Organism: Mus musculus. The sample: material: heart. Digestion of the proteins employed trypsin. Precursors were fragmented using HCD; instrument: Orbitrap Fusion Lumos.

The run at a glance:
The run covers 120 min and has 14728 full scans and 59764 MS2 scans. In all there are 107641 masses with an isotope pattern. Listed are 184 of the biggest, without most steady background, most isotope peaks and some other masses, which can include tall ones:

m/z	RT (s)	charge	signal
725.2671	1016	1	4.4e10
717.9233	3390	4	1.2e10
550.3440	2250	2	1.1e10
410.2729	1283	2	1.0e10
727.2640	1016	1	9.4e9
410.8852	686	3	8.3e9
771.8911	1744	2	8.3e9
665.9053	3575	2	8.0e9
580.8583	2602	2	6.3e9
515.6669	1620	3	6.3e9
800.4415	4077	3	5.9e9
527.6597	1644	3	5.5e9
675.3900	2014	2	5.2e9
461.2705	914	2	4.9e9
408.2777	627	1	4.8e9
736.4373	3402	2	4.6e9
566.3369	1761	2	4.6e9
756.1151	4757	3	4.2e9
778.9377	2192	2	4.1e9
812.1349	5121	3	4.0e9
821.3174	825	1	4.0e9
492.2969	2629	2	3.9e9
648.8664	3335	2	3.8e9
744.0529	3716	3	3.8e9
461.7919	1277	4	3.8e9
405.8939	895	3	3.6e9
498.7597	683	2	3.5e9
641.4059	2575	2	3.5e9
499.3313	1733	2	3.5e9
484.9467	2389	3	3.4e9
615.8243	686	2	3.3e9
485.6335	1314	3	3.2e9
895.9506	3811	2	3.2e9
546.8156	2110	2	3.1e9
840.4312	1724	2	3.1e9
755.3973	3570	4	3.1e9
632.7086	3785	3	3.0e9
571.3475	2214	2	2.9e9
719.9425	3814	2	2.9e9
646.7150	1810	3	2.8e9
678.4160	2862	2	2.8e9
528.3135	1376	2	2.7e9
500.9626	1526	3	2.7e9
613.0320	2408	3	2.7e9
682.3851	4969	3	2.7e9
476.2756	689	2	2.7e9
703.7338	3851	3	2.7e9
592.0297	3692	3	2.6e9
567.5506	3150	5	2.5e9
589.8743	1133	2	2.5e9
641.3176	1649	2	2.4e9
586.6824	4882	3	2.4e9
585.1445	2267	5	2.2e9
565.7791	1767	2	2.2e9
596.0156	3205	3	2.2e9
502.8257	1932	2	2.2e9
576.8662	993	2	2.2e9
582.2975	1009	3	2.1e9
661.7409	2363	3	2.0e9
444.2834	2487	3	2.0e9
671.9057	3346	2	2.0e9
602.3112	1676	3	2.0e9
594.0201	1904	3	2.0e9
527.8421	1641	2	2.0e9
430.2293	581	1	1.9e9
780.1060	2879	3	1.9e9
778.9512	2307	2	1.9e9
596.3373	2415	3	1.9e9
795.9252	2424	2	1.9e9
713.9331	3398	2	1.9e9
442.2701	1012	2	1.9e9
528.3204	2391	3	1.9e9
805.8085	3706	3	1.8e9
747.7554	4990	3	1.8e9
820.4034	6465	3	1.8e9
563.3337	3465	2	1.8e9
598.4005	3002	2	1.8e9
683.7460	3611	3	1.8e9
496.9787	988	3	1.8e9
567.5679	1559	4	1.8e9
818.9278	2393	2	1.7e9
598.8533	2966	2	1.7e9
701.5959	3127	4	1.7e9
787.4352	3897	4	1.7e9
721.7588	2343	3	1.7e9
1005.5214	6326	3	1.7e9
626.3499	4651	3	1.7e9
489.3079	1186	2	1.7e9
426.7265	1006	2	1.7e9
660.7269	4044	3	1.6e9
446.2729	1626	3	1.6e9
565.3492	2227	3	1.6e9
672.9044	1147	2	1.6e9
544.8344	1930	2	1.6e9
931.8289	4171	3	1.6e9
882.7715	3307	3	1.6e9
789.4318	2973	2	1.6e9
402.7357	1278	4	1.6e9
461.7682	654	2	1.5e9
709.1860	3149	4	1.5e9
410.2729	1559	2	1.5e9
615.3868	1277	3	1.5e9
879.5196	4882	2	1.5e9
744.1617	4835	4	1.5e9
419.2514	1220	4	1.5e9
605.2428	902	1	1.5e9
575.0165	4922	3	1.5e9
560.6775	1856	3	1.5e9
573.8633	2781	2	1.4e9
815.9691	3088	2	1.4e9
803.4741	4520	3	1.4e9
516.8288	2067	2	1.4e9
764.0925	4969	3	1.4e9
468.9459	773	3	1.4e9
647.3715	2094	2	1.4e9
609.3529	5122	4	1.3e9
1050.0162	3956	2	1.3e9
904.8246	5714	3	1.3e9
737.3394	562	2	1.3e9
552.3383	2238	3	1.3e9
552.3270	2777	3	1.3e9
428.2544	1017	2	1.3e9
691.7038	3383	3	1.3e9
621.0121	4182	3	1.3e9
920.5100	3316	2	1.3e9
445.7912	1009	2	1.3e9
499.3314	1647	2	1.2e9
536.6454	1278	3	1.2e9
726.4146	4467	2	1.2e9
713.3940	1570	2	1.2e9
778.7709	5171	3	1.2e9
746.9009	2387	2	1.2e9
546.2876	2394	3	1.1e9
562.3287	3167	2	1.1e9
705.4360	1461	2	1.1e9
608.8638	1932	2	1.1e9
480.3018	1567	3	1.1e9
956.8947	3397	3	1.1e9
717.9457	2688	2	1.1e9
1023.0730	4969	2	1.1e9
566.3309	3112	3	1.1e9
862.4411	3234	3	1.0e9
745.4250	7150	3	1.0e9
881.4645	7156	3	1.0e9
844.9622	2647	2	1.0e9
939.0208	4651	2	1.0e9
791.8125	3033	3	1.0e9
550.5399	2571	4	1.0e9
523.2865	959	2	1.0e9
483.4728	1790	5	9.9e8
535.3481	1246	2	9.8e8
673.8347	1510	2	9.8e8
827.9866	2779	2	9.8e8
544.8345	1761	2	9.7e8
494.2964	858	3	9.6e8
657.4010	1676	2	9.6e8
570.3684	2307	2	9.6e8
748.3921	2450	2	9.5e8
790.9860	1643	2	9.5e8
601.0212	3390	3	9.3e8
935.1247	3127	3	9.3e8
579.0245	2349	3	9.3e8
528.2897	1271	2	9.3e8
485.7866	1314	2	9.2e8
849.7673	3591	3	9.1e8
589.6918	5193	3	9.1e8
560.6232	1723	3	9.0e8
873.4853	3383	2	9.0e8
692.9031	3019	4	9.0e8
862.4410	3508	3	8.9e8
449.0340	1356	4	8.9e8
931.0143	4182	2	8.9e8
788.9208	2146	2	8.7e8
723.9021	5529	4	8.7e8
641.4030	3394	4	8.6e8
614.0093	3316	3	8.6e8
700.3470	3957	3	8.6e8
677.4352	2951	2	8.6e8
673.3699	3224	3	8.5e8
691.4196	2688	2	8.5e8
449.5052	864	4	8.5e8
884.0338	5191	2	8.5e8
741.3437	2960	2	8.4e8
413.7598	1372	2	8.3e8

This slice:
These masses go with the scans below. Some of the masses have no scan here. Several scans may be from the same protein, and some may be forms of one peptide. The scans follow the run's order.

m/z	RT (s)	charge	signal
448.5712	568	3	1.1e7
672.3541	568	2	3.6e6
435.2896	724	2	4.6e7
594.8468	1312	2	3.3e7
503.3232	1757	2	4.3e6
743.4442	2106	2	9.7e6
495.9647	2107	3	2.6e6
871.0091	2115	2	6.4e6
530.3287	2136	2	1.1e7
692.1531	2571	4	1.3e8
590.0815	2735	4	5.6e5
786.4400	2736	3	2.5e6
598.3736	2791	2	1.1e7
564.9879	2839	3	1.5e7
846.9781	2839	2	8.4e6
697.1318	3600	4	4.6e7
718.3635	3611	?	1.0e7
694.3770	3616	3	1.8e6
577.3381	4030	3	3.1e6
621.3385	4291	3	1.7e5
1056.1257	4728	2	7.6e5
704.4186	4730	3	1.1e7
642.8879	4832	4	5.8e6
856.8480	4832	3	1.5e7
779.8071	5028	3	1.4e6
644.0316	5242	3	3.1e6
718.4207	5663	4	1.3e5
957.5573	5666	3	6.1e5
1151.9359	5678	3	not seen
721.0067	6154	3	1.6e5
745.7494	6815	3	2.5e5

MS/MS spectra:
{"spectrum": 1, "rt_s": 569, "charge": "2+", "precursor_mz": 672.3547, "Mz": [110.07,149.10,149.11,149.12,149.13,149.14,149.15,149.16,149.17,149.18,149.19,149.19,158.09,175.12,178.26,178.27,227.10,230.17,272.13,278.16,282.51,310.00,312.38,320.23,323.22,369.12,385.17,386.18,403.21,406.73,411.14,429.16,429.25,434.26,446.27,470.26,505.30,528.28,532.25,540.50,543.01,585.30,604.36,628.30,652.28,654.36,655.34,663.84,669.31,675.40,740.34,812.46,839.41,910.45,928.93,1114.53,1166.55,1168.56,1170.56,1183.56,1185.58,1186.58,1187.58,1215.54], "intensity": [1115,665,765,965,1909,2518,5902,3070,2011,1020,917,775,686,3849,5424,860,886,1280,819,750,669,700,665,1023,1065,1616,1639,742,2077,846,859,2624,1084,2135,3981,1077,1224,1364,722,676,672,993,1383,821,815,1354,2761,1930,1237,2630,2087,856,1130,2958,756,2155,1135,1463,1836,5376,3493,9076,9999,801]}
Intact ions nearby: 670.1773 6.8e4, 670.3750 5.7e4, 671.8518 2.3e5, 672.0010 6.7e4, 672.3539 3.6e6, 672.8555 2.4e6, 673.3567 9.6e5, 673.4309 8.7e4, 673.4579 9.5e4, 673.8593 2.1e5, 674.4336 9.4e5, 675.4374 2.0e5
Best match: (+304.21)-EAVAHENNR
Est. probability: 99%
Assigned peaks: 110.07: Imm-H, 158.09: y_1-NH3, 175.12: y_1, 272.13: y_2-NH3, 386.18: y_3-NH3, 403.21: y_3, 406.73: b_5++, 434.26: b_1, 505.30: b_2, 528.28: b_7++, 532.25: y_4, 585.30: b_8++, 604.36: b_3, 652.28: y_5-NH3, 663.84: prec-NH3++, 669.31: y_5, 675.40: b_4, 740.34: y_6, 812.46: b_5, 839.41: y_7, 910.45: y_8

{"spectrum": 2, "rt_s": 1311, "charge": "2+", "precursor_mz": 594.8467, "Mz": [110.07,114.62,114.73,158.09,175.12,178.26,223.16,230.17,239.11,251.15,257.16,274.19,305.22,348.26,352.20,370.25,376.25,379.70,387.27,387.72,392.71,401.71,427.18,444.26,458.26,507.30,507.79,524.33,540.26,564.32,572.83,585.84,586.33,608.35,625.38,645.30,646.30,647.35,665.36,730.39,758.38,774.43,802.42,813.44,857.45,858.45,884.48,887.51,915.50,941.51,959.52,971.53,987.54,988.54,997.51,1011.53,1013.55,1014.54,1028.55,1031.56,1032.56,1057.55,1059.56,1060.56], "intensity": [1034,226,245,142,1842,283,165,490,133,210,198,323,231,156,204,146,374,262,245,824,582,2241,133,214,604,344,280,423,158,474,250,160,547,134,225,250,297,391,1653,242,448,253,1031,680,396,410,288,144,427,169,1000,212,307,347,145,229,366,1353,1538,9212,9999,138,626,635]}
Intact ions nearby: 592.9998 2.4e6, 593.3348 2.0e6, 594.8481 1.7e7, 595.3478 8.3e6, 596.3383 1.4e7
Best match: (+304.21)-AGMTHIVR
Est. probability: 99%
Assigned peaks: 110.07: Imm-H, 158.09: y_1-NH3, 175.12: y_1, 257.16: y_2-NH3, 274.19: y_2, 305.22: intact tag, 348.26: a_1, 352.20: int(THI), 370.25: y_3-NH3, 376.25: b_1, 387.27: y_3, 392.71: b_5-H2O++, 401.71: b_5++, 427.18: int(GMTH), 458.26: b_6++, 507.30: y_4-NH3, 507.79: b_7++, 524.33: y_4, 564.32: b_3, 585.84: prec-H2O++, 586.33: prec-NH3++, 608.35: y_5-NH3, 625.38: y_5, 647.35: b_4-H2O, 665.36: b_4, 774.43: a_5, 802.42: b_5, 813.44: y_7, 887.51: a_6, 915.50: b_6

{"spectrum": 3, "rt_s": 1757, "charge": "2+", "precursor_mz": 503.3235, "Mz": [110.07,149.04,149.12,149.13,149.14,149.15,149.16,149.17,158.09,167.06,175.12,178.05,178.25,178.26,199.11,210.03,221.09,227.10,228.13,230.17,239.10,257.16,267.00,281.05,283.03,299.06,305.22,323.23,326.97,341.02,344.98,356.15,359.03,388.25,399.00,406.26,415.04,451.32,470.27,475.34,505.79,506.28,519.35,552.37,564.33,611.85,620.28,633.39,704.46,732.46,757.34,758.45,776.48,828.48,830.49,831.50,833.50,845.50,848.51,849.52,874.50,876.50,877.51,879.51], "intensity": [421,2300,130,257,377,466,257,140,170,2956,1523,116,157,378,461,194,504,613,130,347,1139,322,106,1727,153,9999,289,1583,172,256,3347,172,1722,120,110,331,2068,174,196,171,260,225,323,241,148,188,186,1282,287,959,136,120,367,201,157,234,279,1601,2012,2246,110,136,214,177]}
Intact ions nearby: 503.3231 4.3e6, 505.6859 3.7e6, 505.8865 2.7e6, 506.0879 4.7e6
Best match: (+304.21)-AGSLVVR
Est. probability: 40%
Assigned peaks: 158.09: y_1-NH3, 175.12: y_1, 257.16: y_2-NH3, 305.22: intact tag, 633.39: b_4, 704.46: a_5, 732.46: b_5

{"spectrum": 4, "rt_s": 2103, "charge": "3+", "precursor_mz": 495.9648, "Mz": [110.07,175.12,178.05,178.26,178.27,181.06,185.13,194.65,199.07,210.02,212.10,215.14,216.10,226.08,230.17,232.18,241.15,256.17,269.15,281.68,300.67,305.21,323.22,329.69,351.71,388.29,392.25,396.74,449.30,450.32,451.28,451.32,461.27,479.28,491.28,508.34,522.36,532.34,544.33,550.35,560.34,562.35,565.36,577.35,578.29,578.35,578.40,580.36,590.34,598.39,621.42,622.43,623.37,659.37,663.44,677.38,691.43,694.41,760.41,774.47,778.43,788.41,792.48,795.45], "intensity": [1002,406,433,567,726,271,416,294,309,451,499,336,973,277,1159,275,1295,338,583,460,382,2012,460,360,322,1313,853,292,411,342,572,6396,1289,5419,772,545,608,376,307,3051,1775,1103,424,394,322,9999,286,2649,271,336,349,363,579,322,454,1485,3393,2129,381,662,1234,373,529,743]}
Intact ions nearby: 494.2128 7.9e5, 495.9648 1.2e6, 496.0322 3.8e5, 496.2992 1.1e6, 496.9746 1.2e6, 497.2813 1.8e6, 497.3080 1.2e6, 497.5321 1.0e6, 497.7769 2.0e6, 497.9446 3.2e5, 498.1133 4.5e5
Best match: (+304.21)-SSVLTNEK(+304.21)
Est. probability: 99%
Assigned peaks: 215.14: int(LT), 216.10: int(TN), 281.68: y_2-H2O++, 305.21: intact tag, 392.25: b_1, 451.28: a_2, 451.32: y_1, 461.27: b_2-H2O, 479.28: b_2, 550.35: a_3, 560.34: b_3-H2O, 562.35: y_2-H2O, 578.35: b_3, 580.36: y_2, 663.44: a_4, 677.38: y_3-NH3, 691.43: b_4, 694.41: y_3, 774.47: b_5-H2O, 778.43: y_4-NH3, 792.48: b_5, 795.45: y_4

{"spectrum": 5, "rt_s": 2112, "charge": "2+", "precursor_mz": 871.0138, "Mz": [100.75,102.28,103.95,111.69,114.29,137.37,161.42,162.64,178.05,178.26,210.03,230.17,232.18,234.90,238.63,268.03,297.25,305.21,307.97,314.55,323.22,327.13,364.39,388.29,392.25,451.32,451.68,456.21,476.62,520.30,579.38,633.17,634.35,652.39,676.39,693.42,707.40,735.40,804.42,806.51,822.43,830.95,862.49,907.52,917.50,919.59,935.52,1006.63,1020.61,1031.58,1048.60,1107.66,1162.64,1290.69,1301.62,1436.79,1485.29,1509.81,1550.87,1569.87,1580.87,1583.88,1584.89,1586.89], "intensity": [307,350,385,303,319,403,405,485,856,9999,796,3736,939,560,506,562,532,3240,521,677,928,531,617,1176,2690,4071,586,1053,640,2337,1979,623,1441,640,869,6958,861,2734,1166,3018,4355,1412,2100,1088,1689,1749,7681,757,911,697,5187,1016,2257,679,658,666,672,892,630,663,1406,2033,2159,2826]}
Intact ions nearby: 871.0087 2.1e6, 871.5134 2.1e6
Best match: (+304.21)-LM(+15.99)EQLQVQK(+304.21)
Est. probability: 90%
Assigned peaks: 305.21: intact tag, 451.32: y_1, 579.38: y_2, 804.42: b_4-H2O, 806.51: y_4, 822.43: b_4, 862.49: prec-NH3++, 907.52: a_5, 917.50: b_5-H2O, 919.59: y_5, 935.52: b_5, 1162.64: b_7, 1290.69: b_8

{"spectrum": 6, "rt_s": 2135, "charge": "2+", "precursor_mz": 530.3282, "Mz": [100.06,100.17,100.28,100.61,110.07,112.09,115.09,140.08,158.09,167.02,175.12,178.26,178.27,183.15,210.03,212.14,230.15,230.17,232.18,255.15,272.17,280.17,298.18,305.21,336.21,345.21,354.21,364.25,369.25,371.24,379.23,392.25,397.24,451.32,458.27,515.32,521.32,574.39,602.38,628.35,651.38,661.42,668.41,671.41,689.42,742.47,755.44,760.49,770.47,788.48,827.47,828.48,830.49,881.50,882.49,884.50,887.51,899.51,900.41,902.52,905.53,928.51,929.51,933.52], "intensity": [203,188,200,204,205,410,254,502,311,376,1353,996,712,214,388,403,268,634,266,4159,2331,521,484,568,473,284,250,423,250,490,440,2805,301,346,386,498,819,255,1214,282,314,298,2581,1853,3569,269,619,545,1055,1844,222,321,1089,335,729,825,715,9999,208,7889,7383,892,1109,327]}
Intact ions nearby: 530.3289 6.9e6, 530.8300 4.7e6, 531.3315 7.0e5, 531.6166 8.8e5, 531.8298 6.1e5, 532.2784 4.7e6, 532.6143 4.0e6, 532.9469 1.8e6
Best match: (+304.21)-SPLSVPR
Est. probability: 98%
Assigned peaks: 112.09: Imm-R-NH3, 158.09: y_1-NH3, 175.12: y_1, 255.15: y_2-NH3, 272.17: y_2, 280.17: int(PLS-H2O), 298.18: int(PLS), 305.21: intact tag, 354.21: y_3-NH3, 364.25: a_1, 371.24: y_3, 392.25: b_1, 397.24: int(PLSV), 458.27: y_4, 521.32: prec-H2O++, 574.39: a_3, 602.38: b_3, 651.38: y_6-NH3, 661.42: a_4, 668.41: y_6, 671.41: b_4-H2O, 689.42: b_4, 760.49: a_5, 770.47: b_5-H2O, 788.48: b_5

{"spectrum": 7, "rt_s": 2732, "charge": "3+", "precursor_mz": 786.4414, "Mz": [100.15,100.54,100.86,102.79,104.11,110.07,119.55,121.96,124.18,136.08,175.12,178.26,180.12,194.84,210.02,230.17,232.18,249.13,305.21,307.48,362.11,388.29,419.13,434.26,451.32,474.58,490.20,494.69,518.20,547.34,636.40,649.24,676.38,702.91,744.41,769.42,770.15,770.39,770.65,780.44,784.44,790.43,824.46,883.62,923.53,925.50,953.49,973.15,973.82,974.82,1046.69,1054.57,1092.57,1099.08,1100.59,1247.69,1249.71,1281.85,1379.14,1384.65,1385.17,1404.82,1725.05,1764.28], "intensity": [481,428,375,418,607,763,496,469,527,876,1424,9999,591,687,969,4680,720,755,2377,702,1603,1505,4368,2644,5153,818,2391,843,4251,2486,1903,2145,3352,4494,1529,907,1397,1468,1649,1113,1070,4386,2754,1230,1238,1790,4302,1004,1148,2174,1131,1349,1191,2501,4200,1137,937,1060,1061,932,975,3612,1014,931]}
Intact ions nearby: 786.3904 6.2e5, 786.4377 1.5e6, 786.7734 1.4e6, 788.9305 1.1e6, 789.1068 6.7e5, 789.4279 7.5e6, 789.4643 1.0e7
Best match: (+304.21)-EIENYPTC(+57.02)YK(+304.21)K(+304.21)
Est. probability: 99%
Assigned peaks: 136.08: Imm-Y, 305.21: intact tag, 434.26: b_1, 451.32: y_1, 547.34: b_2, 676.38: b_3, 702.91: y_6++, 780.44: prec-H2O+++, 784.44: y_7++, 790.43: b_4, 883.62: y_2, 925.50: a_5, 953.49: b_5, 1046.69: y_3, 1404.82: y_6

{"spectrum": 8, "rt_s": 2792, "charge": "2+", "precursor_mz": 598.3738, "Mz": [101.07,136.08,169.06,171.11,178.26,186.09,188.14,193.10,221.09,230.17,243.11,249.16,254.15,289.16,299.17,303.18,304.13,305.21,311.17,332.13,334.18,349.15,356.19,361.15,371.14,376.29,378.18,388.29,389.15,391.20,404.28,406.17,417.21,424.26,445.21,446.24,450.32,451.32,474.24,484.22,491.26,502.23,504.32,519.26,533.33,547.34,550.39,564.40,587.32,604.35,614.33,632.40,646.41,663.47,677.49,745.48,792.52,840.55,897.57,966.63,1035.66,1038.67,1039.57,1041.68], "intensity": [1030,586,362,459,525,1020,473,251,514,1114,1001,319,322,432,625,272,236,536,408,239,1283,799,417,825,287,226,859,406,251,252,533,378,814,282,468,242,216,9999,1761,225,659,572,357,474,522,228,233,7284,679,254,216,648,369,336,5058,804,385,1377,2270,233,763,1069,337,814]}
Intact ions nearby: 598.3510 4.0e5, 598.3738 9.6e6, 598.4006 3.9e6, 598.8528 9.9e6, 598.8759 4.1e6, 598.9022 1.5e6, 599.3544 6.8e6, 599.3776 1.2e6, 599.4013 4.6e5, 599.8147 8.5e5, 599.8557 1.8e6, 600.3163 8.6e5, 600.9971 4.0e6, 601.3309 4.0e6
Best match: IGQGYLIK(+304.21)
Est. probability: 99%
Assigned peaks: 101.07: Imm-Q, 136.08: Imm-Y, 171.11: b_2, 186.09: int(GQ), 193.10: int(GY-CO), 221.09: int(GY), 243.11: int(GQG), 299.17: b_3, 305.21: intact tag, 334.18: int(GYL), 349.15: int(QGY), 356.19: b_4, 406.17: int(GQGY), 451.32: y_1, 491.26: a_5, 502.23: b_5-NH3, 519.26: b_5, 564.40: y_2, 614.33: b_6-H2O, 677.49: y_3, 840.55: y_4, 897.57: y_5

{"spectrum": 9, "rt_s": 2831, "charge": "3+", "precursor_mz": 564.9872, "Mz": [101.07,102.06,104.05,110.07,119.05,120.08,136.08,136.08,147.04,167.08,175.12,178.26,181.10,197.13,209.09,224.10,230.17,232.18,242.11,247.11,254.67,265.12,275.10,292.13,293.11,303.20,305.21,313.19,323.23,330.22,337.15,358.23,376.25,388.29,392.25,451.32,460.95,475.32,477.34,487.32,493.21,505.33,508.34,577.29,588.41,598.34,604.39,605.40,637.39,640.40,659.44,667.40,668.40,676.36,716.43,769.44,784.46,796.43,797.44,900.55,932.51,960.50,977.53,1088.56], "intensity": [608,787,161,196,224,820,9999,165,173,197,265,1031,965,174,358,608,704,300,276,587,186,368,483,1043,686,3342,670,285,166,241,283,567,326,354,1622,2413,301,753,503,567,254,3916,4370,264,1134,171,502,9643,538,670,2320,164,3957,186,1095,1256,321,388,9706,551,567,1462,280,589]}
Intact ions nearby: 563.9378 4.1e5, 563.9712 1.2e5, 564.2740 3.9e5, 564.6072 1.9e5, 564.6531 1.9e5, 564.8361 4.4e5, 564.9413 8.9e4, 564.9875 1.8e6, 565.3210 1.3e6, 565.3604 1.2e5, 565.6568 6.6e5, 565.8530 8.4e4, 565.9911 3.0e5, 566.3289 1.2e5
Best match: (+304.21)-SIYEYQPGK(+304.21)
Est. probability: 99%
Assigned peaks: 101.07: Imm-Q, 102.06: Imm-E, 136.08: Imm-Y, 254.67: y_2++, 265.12: int(YE-CO), 275.10: int(YE-H2O), 292.13: int(YQ), 293.11: int(YE), 303.20: y_3++, 305.21: intact tag, 392.25: b_1, 451.32: y_1, 477.34: a_2, 487.32: b_2-H2O, 505.33: b_2, 508.34: y_2, 605.40: y_3, 640.40: a_3, 668.40: b_3, 716.43: y_4-NH3, 769.44: a_4, 797.44: b_4, 932.51: a_5, 960.50: b_5, 1088.56: b_6

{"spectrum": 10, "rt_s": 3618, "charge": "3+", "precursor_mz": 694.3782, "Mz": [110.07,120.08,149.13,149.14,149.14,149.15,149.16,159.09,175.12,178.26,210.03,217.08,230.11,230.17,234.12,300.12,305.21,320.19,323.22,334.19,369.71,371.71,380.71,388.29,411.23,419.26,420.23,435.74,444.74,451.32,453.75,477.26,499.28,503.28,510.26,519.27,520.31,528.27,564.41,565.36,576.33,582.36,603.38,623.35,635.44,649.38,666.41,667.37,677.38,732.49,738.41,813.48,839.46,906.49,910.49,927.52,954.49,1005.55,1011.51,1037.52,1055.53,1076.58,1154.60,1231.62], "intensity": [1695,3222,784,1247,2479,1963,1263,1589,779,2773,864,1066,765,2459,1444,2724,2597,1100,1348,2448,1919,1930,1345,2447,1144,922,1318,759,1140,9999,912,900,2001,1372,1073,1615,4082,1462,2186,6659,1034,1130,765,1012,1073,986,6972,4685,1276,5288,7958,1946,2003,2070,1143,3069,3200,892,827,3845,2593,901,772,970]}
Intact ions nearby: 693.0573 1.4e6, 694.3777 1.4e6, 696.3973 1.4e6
Best match: (+304.21)-NTFATDTVNFTNK(+304.21)
Est. probability: 99%
Assigned peaks: 120.08: Imm-F, 217.08: int(TD), 305.21: intact tag, 419.26: b_1, 451.32: y_1, 503.28: b_2-NH3, 520.31: b_2, 565.36: y_2, 666.41: y_3, 667.37: b_3, 738.41: b_4, 813.48: y_4, 839.46: b_5, 910.49: y_5-NH3, 927.52: y_5, 954.49: b_6, 1037.52: b_7-H2O, 1055.53: b_7, 1154.60: b_8

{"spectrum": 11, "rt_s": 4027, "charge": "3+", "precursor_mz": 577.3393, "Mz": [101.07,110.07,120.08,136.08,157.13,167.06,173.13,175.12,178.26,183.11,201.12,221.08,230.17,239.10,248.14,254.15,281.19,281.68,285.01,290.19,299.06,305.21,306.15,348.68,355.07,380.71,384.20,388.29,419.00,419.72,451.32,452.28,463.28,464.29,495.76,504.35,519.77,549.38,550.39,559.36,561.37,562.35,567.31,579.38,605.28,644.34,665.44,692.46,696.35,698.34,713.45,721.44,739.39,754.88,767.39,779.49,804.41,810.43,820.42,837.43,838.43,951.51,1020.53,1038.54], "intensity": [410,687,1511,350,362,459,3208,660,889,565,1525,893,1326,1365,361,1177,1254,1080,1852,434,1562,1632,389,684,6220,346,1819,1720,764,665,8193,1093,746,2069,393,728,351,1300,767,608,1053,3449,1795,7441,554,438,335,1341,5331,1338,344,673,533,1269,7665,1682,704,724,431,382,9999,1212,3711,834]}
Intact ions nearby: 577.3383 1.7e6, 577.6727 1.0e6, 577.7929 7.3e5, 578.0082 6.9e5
Best match: (+304.21)-FDEAALSIQK(+304.21)
Est. probability: 99%
Assigned peaks: 101.07: Imm-Q, 120.08: Imm-F, 173.13: int(LS-CO), 183.11: int(LS-H2O), 201.12: int(LS), 281.68: y_2-NH3++, 290.19: y_2++, 305.21: intact tag, 451.32: y_1, 452.28: b_1, 561.37: y_2-H2O, 562.35: y_2-NH3, 567.31: b_2, 579.38: y_2, 692.46: y_3, 696.35: b_3, 739.39: a_4, 767.39: b_4, 779.49: y_4, 810.43: a_5, 820.42: b_5-H2O, 838.43: b_5, 951.51: b_6, 1020.53: b_7-H2O, 1038.54: b_7

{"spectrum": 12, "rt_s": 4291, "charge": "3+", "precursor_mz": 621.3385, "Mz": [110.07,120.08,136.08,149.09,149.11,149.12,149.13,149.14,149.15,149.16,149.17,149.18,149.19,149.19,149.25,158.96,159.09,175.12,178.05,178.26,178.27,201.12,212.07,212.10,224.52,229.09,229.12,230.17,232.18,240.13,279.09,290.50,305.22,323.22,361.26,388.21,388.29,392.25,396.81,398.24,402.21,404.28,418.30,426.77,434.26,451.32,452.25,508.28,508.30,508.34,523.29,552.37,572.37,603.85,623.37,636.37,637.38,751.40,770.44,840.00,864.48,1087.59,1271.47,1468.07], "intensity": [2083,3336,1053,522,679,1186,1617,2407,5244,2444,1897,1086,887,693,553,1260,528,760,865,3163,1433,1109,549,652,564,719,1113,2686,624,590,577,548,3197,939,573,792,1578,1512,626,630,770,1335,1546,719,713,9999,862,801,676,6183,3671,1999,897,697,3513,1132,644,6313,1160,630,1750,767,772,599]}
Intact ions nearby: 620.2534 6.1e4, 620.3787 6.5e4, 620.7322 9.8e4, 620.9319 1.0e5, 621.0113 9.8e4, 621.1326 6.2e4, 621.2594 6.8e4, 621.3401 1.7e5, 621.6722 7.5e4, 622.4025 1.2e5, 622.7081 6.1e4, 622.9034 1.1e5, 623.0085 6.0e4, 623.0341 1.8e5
Best match: (+304.21)-SMIDLNNFDGK(+304.21)
Est. probability: 99%
Assigned peaks: 120.08: Imm-F, 305.22: intact tag, 392.25: b_1, 451.32: y_1, 508.34: y_2, 523.29: b_2, 623.37: y_3, 636.37: b_3, 751.40: b_4, 770.44: y_4, 864.48: b_5

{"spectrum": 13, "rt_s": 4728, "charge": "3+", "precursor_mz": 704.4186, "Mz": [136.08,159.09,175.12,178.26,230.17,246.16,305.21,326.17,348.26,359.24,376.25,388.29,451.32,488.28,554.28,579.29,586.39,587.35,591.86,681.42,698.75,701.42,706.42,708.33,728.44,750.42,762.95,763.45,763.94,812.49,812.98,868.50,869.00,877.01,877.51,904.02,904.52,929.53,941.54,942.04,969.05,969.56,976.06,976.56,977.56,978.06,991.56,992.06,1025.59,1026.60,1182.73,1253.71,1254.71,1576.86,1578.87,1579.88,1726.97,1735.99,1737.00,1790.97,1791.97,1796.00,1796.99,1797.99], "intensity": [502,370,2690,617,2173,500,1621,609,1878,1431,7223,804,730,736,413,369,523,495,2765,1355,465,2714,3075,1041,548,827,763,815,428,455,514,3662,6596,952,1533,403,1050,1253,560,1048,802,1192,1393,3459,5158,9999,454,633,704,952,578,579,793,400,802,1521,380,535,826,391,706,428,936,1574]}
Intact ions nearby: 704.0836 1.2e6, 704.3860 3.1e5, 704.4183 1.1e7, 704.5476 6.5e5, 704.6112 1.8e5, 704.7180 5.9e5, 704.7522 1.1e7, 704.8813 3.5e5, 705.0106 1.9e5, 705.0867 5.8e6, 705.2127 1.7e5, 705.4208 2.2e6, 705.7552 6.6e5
Best match: (+304.21)-APLDLDK(+304.21)YVEIAR
Est. probability: 99%
Assigned peaks: 136.08: Imm-Y, 175.12: y_1, 246.16: y_2, 305.21: intact tag, 326.17: int(PLD), 348.26: a_1, 359.24: y_3, 376.25: b_1, 488.28: y_4, 554.28: int(PLDLD), 586.39: b_3, 587.35: y_5, 591.86: y_7++, 681.42: b_7++, 698.75: prec-NH3+++, 701.42: b_4, 750.42: y_6, 762.95: b_8++, 763.45: b_8++ isotope, 812.49: b_9++, 812.98: b_9++ isotope, 868.50: y_12++, 869.00: y_12++ isotope, 877.01: b_10++, 877.51: b_10++ isotope, 929.53: b_6, 1182.73: y_7, 1735.99: y_12, 1737.00: y_12 isotope

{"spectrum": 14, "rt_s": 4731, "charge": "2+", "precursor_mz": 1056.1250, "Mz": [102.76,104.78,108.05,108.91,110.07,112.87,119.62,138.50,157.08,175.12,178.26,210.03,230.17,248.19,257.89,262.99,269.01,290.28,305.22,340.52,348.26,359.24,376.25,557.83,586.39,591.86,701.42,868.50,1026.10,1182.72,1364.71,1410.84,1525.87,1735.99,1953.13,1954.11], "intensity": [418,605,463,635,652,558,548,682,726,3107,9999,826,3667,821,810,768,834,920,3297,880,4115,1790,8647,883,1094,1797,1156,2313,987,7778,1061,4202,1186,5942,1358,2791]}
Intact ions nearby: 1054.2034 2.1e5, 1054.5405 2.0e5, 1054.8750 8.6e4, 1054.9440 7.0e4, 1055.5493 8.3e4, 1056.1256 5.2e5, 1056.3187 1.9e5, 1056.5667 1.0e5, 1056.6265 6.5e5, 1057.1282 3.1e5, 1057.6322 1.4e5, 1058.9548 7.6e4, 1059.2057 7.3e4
Same neutral mass as scan 13, at another charge and at about the same time. The peaks in common include that scan's b_3, b_4, y_1, y_3, y_7, y_7++, y_12 and y_12++.
Best match: (+304.21)-APLDLDK(+304.21)YVEIAR
Est. probability: 99%
Assigned peaks: 175.12: y_1, 305.22: intact tag, 348.26: a_1, 359.24: y_3, 376.25: b_1, 586.39: b_3, 591.86: y_7++, 701.42: b_4, 868.50: y_12++, 1182.72: y_7, 1410.84: y_9, 1525.87: y_10, 1735.99: y_12

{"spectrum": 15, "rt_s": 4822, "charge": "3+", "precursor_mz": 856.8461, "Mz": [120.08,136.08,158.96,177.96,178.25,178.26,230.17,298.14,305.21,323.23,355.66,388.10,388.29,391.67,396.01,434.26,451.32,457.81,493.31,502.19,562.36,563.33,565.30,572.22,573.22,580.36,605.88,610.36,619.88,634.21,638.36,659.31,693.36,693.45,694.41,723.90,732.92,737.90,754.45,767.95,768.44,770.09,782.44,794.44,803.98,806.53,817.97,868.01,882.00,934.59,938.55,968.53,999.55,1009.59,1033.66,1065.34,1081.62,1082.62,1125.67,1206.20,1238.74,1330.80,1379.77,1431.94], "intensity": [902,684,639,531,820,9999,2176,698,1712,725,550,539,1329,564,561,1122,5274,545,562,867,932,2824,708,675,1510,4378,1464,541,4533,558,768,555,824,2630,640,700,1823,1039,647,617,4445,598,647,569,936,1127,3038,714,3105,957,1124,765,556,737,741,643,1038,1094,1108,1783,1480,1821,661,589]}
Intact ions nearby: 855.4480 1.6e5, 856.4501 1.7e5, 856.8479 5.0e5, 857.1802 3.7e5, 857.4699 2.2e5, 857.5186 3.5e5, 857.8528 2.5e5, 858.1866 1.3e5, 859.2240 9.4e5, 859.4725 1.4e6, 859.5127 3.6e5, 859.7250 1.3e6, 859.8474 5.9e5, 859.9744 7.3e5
Best match: (+304.21)-EMQK(+304.21)LPEAVQLIEK(+304.21)
Est. probability: 99%
Assigned peaks: 298.14: int(PEA), 305.21: intact tag, 434.26: b_1, 451.32: y_1, 562.36: y_2-H2O, 563.33: b_4++, 565.30: b_2, 580.36: y_2, 619.88: b_5++, 638.36: int(PEAVQL), 693.36: b_3, 693.45: y_3, 732.92: b_7++, 768.44: b_8++, 806.53: y_4, 817.97: b_9++, 882.00: b_10++, 934.59: y_5, 938.55: b_11++, 1033.66: y_6, 1125.67: b_4, 1238.74: b_5, 1330.80: y_9

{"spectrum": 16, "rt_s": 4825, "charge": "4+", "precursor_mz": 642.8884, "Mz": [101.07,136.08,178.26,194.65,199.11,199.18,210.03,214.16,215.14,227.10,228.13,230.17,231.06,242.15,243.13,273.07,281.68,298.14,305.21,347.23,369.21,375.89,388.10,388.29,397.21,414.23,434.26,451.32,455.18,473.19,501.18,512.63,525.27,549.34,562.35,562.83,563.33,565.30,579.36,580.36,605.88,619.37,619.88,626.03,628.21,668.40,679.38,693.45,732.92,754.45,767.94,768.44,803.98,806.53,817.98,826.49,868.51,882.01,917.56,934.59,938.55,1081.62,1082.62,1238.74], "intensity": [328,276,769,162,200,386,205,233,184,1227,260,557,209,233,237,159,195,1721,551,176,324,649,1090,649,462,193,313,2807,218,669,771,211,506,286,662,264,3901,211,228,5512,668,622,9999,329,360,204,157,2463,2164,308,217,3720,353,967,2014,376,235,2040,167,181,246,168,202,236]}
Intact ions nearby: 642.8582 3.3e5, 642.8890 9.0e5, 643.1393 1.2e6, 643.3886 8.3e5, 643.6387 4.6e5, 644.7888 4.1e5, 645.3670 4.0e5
The same neutral mass as scan 15, in a different charge state and at about the same time. Recurring here: scan 15's b_9++, b_10++, b_11++, y_1, y_2, y_3, y_4 and y_5.
Best match: (+304.21)-EMQK(+304.21)LPEAVQLIEK(+304.21)
Est. probability: 99%
Assigned peaks: 101.07: Imm-Q, 199.11: int(PE-CO), 214.16: int(QL-CO), 215.14: int(IE-CO), 227.10: int(PE), 228.13: int(VQ), 242.15: int(QL), 243.13: int(IE), 281.68: y_2-H2O++, 298.14: int(PEA), 305.21: intact tag, 347.23: y_3++, 397.21: int(PEAV), 434.26: b_1, 451.32: y_1, 525.27: int(PEAVQ), 562.35: y_2-H2O, 563.33: b_4++, 565.30: b_2, 580.36: y_2, 619.88: b_5++, 668.40: b_6++, 693.45: y_3, 732.92: b_7++, 768.44: b_8++, 806.53: y_4, 817.98: b_9++, 882.01: b_10++, 917.56: y_5-NH3, 934.59: y_5, 938.55: b_11++, 1238.74: b_5

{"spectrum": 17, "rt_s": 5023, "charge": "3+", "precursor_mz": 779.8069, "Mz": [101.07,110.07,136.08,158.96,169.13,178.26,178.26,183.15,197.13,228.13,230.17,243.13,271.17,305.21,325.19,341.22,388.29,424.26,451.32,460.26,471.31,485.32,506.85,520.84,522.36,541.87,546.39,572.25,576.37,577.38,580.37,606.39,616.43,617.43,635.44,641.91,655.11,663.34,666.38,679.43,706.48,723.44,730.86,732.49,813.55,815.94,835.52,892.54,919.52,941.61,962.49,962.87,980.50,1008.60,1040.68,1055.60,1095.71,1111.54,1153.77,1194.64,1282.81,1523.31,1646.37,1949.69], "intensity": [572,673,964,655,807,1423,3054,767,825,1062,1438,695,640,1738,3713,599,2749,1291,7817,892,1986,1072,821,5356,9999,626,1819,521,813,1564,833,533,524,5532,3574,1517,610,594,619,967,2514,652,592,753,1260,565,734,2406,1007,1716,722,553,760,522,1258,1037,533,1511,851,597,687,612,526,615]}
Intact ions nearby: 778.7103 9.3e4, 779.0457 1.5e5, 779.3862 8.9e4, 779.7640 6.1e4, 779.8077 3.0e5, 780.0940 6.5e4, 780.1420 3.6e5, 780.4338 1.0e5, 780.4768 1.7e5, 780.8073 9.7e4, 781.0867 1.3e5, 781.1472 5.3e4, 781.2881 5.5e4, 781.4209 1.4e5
Best match: K(+304.21)LAPVQVLEYGEAIAK(+304.21)
Est. probability: 98%
Assigned peaks: 101.07: Imm-Q, 136.08: Imm-Y, 169.13: int(PV-CO), 197.13: int(PV), 228.13: int(VQ), 243.13: int(LE), 305.21: intact tag, 325.19: int(PVQ), 341.22: int(QVL), 424.26: int(PVQV), 451.32: y_1, 471.31: b_6++, 520.84: b_7++, 522.36: y_2, 546.39: b_2, 577.38: b_8++, 617.43: b_3, 635.44: y_3, 641.91: b_9++, 666.38: int(PVQVLE), 706.48: y_4, 723.44: b_10++, 813.55: b_5, 835.52: y_5, 892.54: y_6, 941.61: b_6, 1040.68: b_7, 1055.60: y_7, 1153.77: b_8, 1282.81: b_9

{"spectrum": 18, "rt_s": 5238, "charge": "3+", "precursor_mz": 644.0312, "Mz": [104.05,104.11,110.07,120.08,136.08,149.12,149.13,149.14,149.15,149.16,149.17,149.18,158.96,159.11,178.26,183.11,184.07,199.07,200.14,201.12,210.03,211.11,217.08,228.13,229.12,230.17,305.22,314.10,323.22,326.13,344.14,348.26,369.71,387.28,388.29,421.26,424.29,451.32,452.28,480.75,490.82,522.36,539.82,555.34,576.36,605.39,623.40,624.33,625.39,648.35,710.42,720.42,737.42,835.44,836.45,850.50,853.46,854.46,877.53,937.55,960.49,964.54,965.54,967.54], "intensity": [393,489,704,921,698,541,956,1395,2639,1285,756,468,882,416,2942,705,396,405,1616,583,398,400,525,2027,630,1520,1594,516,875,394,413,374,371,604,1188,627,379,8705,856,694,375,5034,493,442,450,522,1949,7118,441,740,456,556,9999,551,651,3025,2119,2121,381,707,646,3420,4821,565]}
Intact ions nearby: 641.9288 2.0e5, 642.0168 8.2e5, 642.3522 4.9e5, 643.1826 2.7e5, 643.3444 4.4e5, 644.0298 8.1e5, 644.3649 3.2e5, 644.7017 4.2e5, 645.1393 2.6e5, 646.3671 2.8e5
Best match: (+304.21)-FGDLLNIDDTAK(+304.21)
Est. probability: 99%
Assigned peaks: 120.08: Imm-F, 199.07: int(DT-H2O), 200.14: int(LN-CO), 201.12: int(DL-CO), 217.08: int(DT), 228.13: int(LN), 229.12: int(DL), 305.22: intact tag, 344.14: int(IDD), 424.29: a_1, 451.32: y_1, 452.28: b_1, 522.36: y_2, 605.39: y_3-H2O, 623.40: y_3, 624.33: b_3, 720.42: y_4-H2O, 737.42: b_4, 835.44: y_5-H2O, 850.50: b_5, 853.46: y_5, 854.46: y_5 isotope, 964.54: b_6, 965.54: prec++

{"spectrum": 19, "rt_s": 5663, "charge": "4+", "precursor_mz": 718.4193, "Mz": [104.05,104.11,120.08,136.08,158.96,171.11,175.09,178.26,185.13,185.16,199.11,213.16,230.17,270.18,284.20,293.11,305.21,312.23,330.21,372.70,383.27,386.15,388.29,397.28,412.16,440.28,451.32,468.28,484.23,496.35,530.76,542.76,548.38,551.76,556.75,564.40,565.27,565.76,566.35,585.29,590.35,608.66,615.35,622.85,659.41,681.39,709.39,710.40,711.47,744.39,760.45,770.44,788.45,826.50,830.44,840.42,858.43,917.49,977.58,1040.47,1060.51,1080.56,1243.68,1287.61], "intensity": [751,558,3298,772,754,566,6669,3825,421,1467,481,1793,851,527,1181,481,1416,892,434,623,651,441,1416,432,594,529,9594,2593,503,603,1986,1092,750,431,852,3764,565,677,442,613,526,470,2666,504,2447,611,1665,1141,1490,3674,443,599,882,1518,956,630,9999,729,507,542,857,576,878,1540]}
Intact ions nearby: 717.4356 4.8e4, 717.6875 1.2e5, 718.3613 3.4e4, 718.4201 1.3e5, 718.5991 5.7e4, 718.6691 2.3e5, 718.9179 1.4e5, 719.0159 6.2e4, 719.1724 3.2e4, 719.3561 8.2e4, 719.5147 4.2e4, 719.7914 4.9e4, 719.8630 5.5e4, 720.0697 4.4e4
Best match: VLVALYEEPEK(+304.21)PTSALDFLK(+304.21)
Est. probability: 99%
Assigned peaks: 120.08: Imm-F, 136.08: Imm-Y, 185.16: a_2, 213.16: b_2, 284.20: int(LVA), 305.21: intact tag, 312.23: b_3, 383.27: b_4, 397.28: int(LVAL), 451.32: y_1, 496.35: b_5, 564.40: y_2, 585.29: int(PTSALD), 659.41: int(PEK(+304.21)), 711.47: y_3, 760.45: int(EK(+304.21)PT), 770.44: b_7-H2O, 788.45: b_7, 826.50: y_4, 917.49: b_8, 977.58: y_12++

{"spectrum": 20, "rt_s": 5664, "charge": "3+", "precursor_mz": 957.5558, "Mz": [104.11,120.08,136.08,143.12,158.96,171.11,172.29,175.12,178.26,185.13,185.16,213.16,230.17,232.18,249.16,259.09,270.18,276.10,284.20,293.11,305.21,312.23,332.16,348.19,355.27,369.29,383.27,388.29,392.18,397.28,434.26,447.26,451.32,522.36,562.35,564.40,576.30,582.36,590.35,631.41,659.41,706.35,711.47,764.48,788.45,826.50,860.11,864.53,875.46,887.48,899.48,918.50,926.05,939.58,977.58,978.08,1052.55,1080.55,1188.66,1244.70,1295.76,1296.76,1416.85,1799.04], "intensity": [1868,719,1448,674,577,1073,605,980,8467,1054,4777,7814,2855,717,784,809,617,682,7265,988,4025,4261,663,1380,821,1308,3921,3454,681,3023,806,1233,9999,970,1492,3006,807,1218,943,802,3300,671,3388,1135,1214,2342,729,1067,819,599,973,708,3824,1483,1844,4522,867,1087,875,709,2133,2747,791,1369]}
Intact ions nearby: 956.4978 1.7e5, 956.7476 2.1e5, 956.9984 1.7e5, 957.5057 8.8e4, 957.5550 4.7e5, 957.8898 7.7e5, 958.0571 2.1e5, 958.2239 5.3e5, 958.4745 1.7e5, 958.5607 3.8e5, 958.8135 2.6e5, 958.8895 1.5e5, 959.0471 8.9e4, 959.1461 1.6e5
The same neutral mass as scan 19, in a different charge state and at about the same time. The peaks in common include scan 19's b_3, b_4, b_7, y_1, y_2, y_3, y_4 and y_12++.
Best match: VLVALYEEPEK(+304.21)PTSALDFLK(+304.21)
Est. probability: 99%
Assigned peaks: 120.08: Imm-F, 136.08: Imm-Y, 143.12: int(VA-CO), 171.11: int(VA), 185.13: int(AL), 185.16: a_2, 213.16: b_2, 259.09: int(EE), 284.20: int(LVA), 293.11: int(YE), 305.21: intact tag, 312.23: b_3, 348.19: int(ALY), 355.27: a_4, 383.27: b_4, 397.28: int(LVAL), 447.26: int(VALY), 451.32: y_1, 562.35: int(EK(+304.21)), 564.40: y_2, 631.41: int(K(+304.21)PT), 659.41: b_6, 711.47: y_3, 788.45: b_7, 826.50: y_4, 864.53: y_10++, 899.48: b_8-H2O, 939.58: y_5, 977.58: y_12++, 1244.70: y_16++, 1295.76: y_9, 1296.76: y_9 isotope

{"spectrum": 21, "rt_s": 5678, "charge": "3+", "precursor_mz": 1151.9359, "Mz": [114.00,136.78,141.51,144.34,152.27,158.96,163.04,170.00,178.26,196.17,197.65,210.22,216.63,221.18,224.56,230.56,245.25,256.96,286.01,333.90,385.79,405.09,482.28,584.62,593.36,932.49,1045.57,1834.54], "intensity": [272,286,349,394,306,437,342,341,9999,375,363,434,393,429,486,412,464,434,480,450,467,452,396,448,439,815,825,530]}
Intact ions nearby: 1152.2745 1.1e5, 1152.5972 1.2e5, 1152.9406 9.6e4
Best match: no reliable match

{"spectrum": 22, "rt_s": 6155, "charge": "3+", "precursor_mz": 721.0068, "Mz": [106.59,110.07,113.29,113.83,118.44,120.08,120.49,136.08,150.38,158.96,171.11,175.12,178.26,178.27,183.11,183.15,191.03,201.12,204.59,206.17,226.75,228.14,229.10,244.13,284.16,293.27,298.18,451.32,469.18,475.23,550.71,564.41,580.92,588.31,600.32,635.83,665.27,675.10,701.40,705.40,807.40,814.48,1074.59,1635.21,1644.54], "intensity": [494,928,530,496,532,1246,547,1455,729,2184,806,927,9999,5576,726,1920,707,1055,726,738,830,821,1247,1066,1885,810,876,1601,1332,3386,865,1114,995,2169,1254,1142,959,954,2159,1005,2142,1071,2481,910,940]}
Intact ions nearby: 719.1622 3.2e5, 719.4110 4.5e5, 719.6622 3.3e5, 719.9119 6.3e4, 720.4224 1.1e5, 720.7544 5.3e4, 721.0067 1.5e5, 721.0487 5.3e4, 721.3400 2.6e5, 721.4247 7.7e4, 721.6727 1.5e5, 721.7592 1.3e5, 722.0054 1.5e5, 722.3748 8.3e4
Best match: no peptide assigned

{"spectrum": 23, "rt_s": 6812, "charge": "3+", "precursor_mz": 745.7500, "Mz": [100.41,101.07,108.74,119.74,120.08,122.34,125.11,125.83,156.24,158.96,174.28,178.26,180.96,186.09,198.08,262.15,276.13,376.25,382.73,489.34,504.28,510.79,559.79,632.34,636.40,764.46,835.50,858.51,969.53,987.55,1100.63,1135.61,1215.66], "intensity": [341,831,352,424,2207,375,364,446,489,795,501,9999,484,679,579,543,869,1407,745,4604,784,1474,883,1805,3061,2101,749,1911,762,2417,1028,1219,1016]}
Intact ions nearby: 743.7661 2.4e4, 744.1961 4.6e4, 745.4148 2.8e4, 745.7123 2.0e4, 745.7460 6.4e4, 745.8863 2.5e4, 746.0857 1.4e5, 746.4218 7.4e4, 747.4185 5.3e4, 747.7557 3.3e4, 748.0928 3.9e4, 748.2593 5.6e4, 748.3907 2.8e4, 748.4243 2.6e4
Best match: (+304.21)-AIFQANADLELLQELSR
Est. probability: 99%
Assigned peaks: 101.07: Imm-Q, 120.08: Imm-F, 186.09: int(AN), 262.15: y_2, 276.13: int(FQ), 376.25: b_1, 489.34: b_2, 504.28: y_4, 632.34: y_5, 636.40: b_3, 764.46: b_4, 835.50: b_5, 858.51: y_7, 969.53: y_8-H2O, 987.55: y_8, 1100.63: y_9, 1135.61: b_8, 1215.66: y_10

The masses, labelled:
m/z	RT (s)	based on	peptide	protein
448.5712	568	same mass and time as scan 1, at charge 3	(+304.21)-EAVAHENNR	Napg
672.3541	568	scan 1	(+304.21)-EAVAHENNR	Napg
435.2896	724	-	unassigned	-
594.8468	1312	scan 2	(+304.21)-AGMTHIVR	Rpl3
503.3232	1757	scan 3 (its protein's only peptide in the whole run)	(+304.21)-AGSLVVR (only a guess)	Ceacam18, if the peptide is right (rests on one peptide)
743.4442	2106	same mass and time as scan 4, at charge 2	(+304.21)-SSVLTNEK(+304.21)	Sorbs1
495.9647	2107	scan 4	(+304.21)-SSVLTNEK(+304.21)	Sorbs1
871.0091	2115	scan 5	(+304.21)-LM(+15.99)EQLQVQK(+304.21)	Ppp1r3a
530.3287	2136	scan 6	(+304.21)-SPLSVPR	Sorbs1 (or a close relative)
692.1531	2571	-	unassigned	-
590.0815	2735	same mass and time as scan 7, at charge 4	(+304.21)-EIENYPTC(+57.02)YK(+304.21)K(+304.21)	Napg
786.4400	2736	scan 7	(+304.21)-EIENYPTC(+57.02)YK(+304.21)K(+304.21)	Napg
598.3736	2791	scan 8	IGQGYLIK(+304.21)	Rpl3
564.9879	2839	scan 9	(+304.21)-SIYEYQPGK(+304.21)	Sorbs1
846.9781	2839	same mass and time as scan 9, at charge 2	(+304.21)-SIYEYQPGK(+304.21)	Sorbs1
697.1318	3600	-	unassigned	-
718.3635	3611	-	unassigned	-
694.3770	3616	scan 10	(+304.21)-NTFATDTVNFTNK(+304.21)	Ppp1r3a
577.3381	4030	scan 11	(+304.21)-FDEAALSIQK(+304.21)	Napg
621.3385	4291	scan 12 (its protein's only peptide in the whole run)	(+304.21)-SMIDLNNFDGK(+304.21)	Btaf1 (rests on one peptide)
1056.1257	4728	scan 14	(+304.21)-APLDLDK(+304.21)YVEIAR	Ppp6c
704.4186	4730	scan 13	(+304.21)-APLDLDK(+304.21)YVEIAR	Ppp6c
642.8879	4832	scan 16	(+304.21)-EMQK(+304.21)LPEAVQLIEK(+304.21)	Napg
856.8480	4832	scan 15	(+304.21)-EMQK(+304.21)LPEAVQLIEK(+304.21)	Napg
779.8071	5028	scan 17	K(+304.21)LAPVQVLEYGEAIAK(+304.21)	Sorbs1
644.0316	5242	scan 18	(+304.21)-FGDLLNIDDTAK(+304.21)	Sorbs1
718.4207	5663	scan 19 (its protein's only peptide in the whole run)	VLVALYEEPEK(+304.21)PTSALDFLK(+304.21)	Mycbp (rests on one peptide)
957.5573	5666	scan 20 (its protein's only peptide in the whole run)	VLVALYEEPEK(+304.21)PTSALDFLK(+304.21)	Mycbp (rests on one peptide)
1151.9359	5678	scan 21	unassigned	-
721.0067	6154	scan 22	unassigned	-
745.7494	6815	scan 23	(+304.21)-AIFQANADLELLQELSR	Ppp1r3a

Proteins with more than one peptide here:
- Scans 1, 7, 11, 15 and 16: 4 peptides of Gamma-soluble NSF attachment protein (Napg, Q9CWZ7). These scans cover residues 61-69, 87-100, 170-179 and 186-196 of its 312 residues.
- Scans 2 and 8: 2 peptides of Large ribosomal subunit protein uL3 (Rpl3, P27659). These scans cover residues 51-58 and 287-294 of its 403 residues.
- Scans 4, 6, 9, 17 and 18: 5 peptides of Sorbin and SH3 domain-containing protein 1 (Sorbs1, Q62417). These scans cover residues 261-267, 323-339, 1033-1044 and 1116-1131 of its 1290 residues. 1 of the peptides could also come from a close relative.
- Scans 5, 10 and 23: 3 peptides of Protein phosphatase 1 regulatory subunit 3A (Ppp1r3a, Q99MR9). These scans cover residues 121-129, 337-349 and 851-867 of its 1089 residues.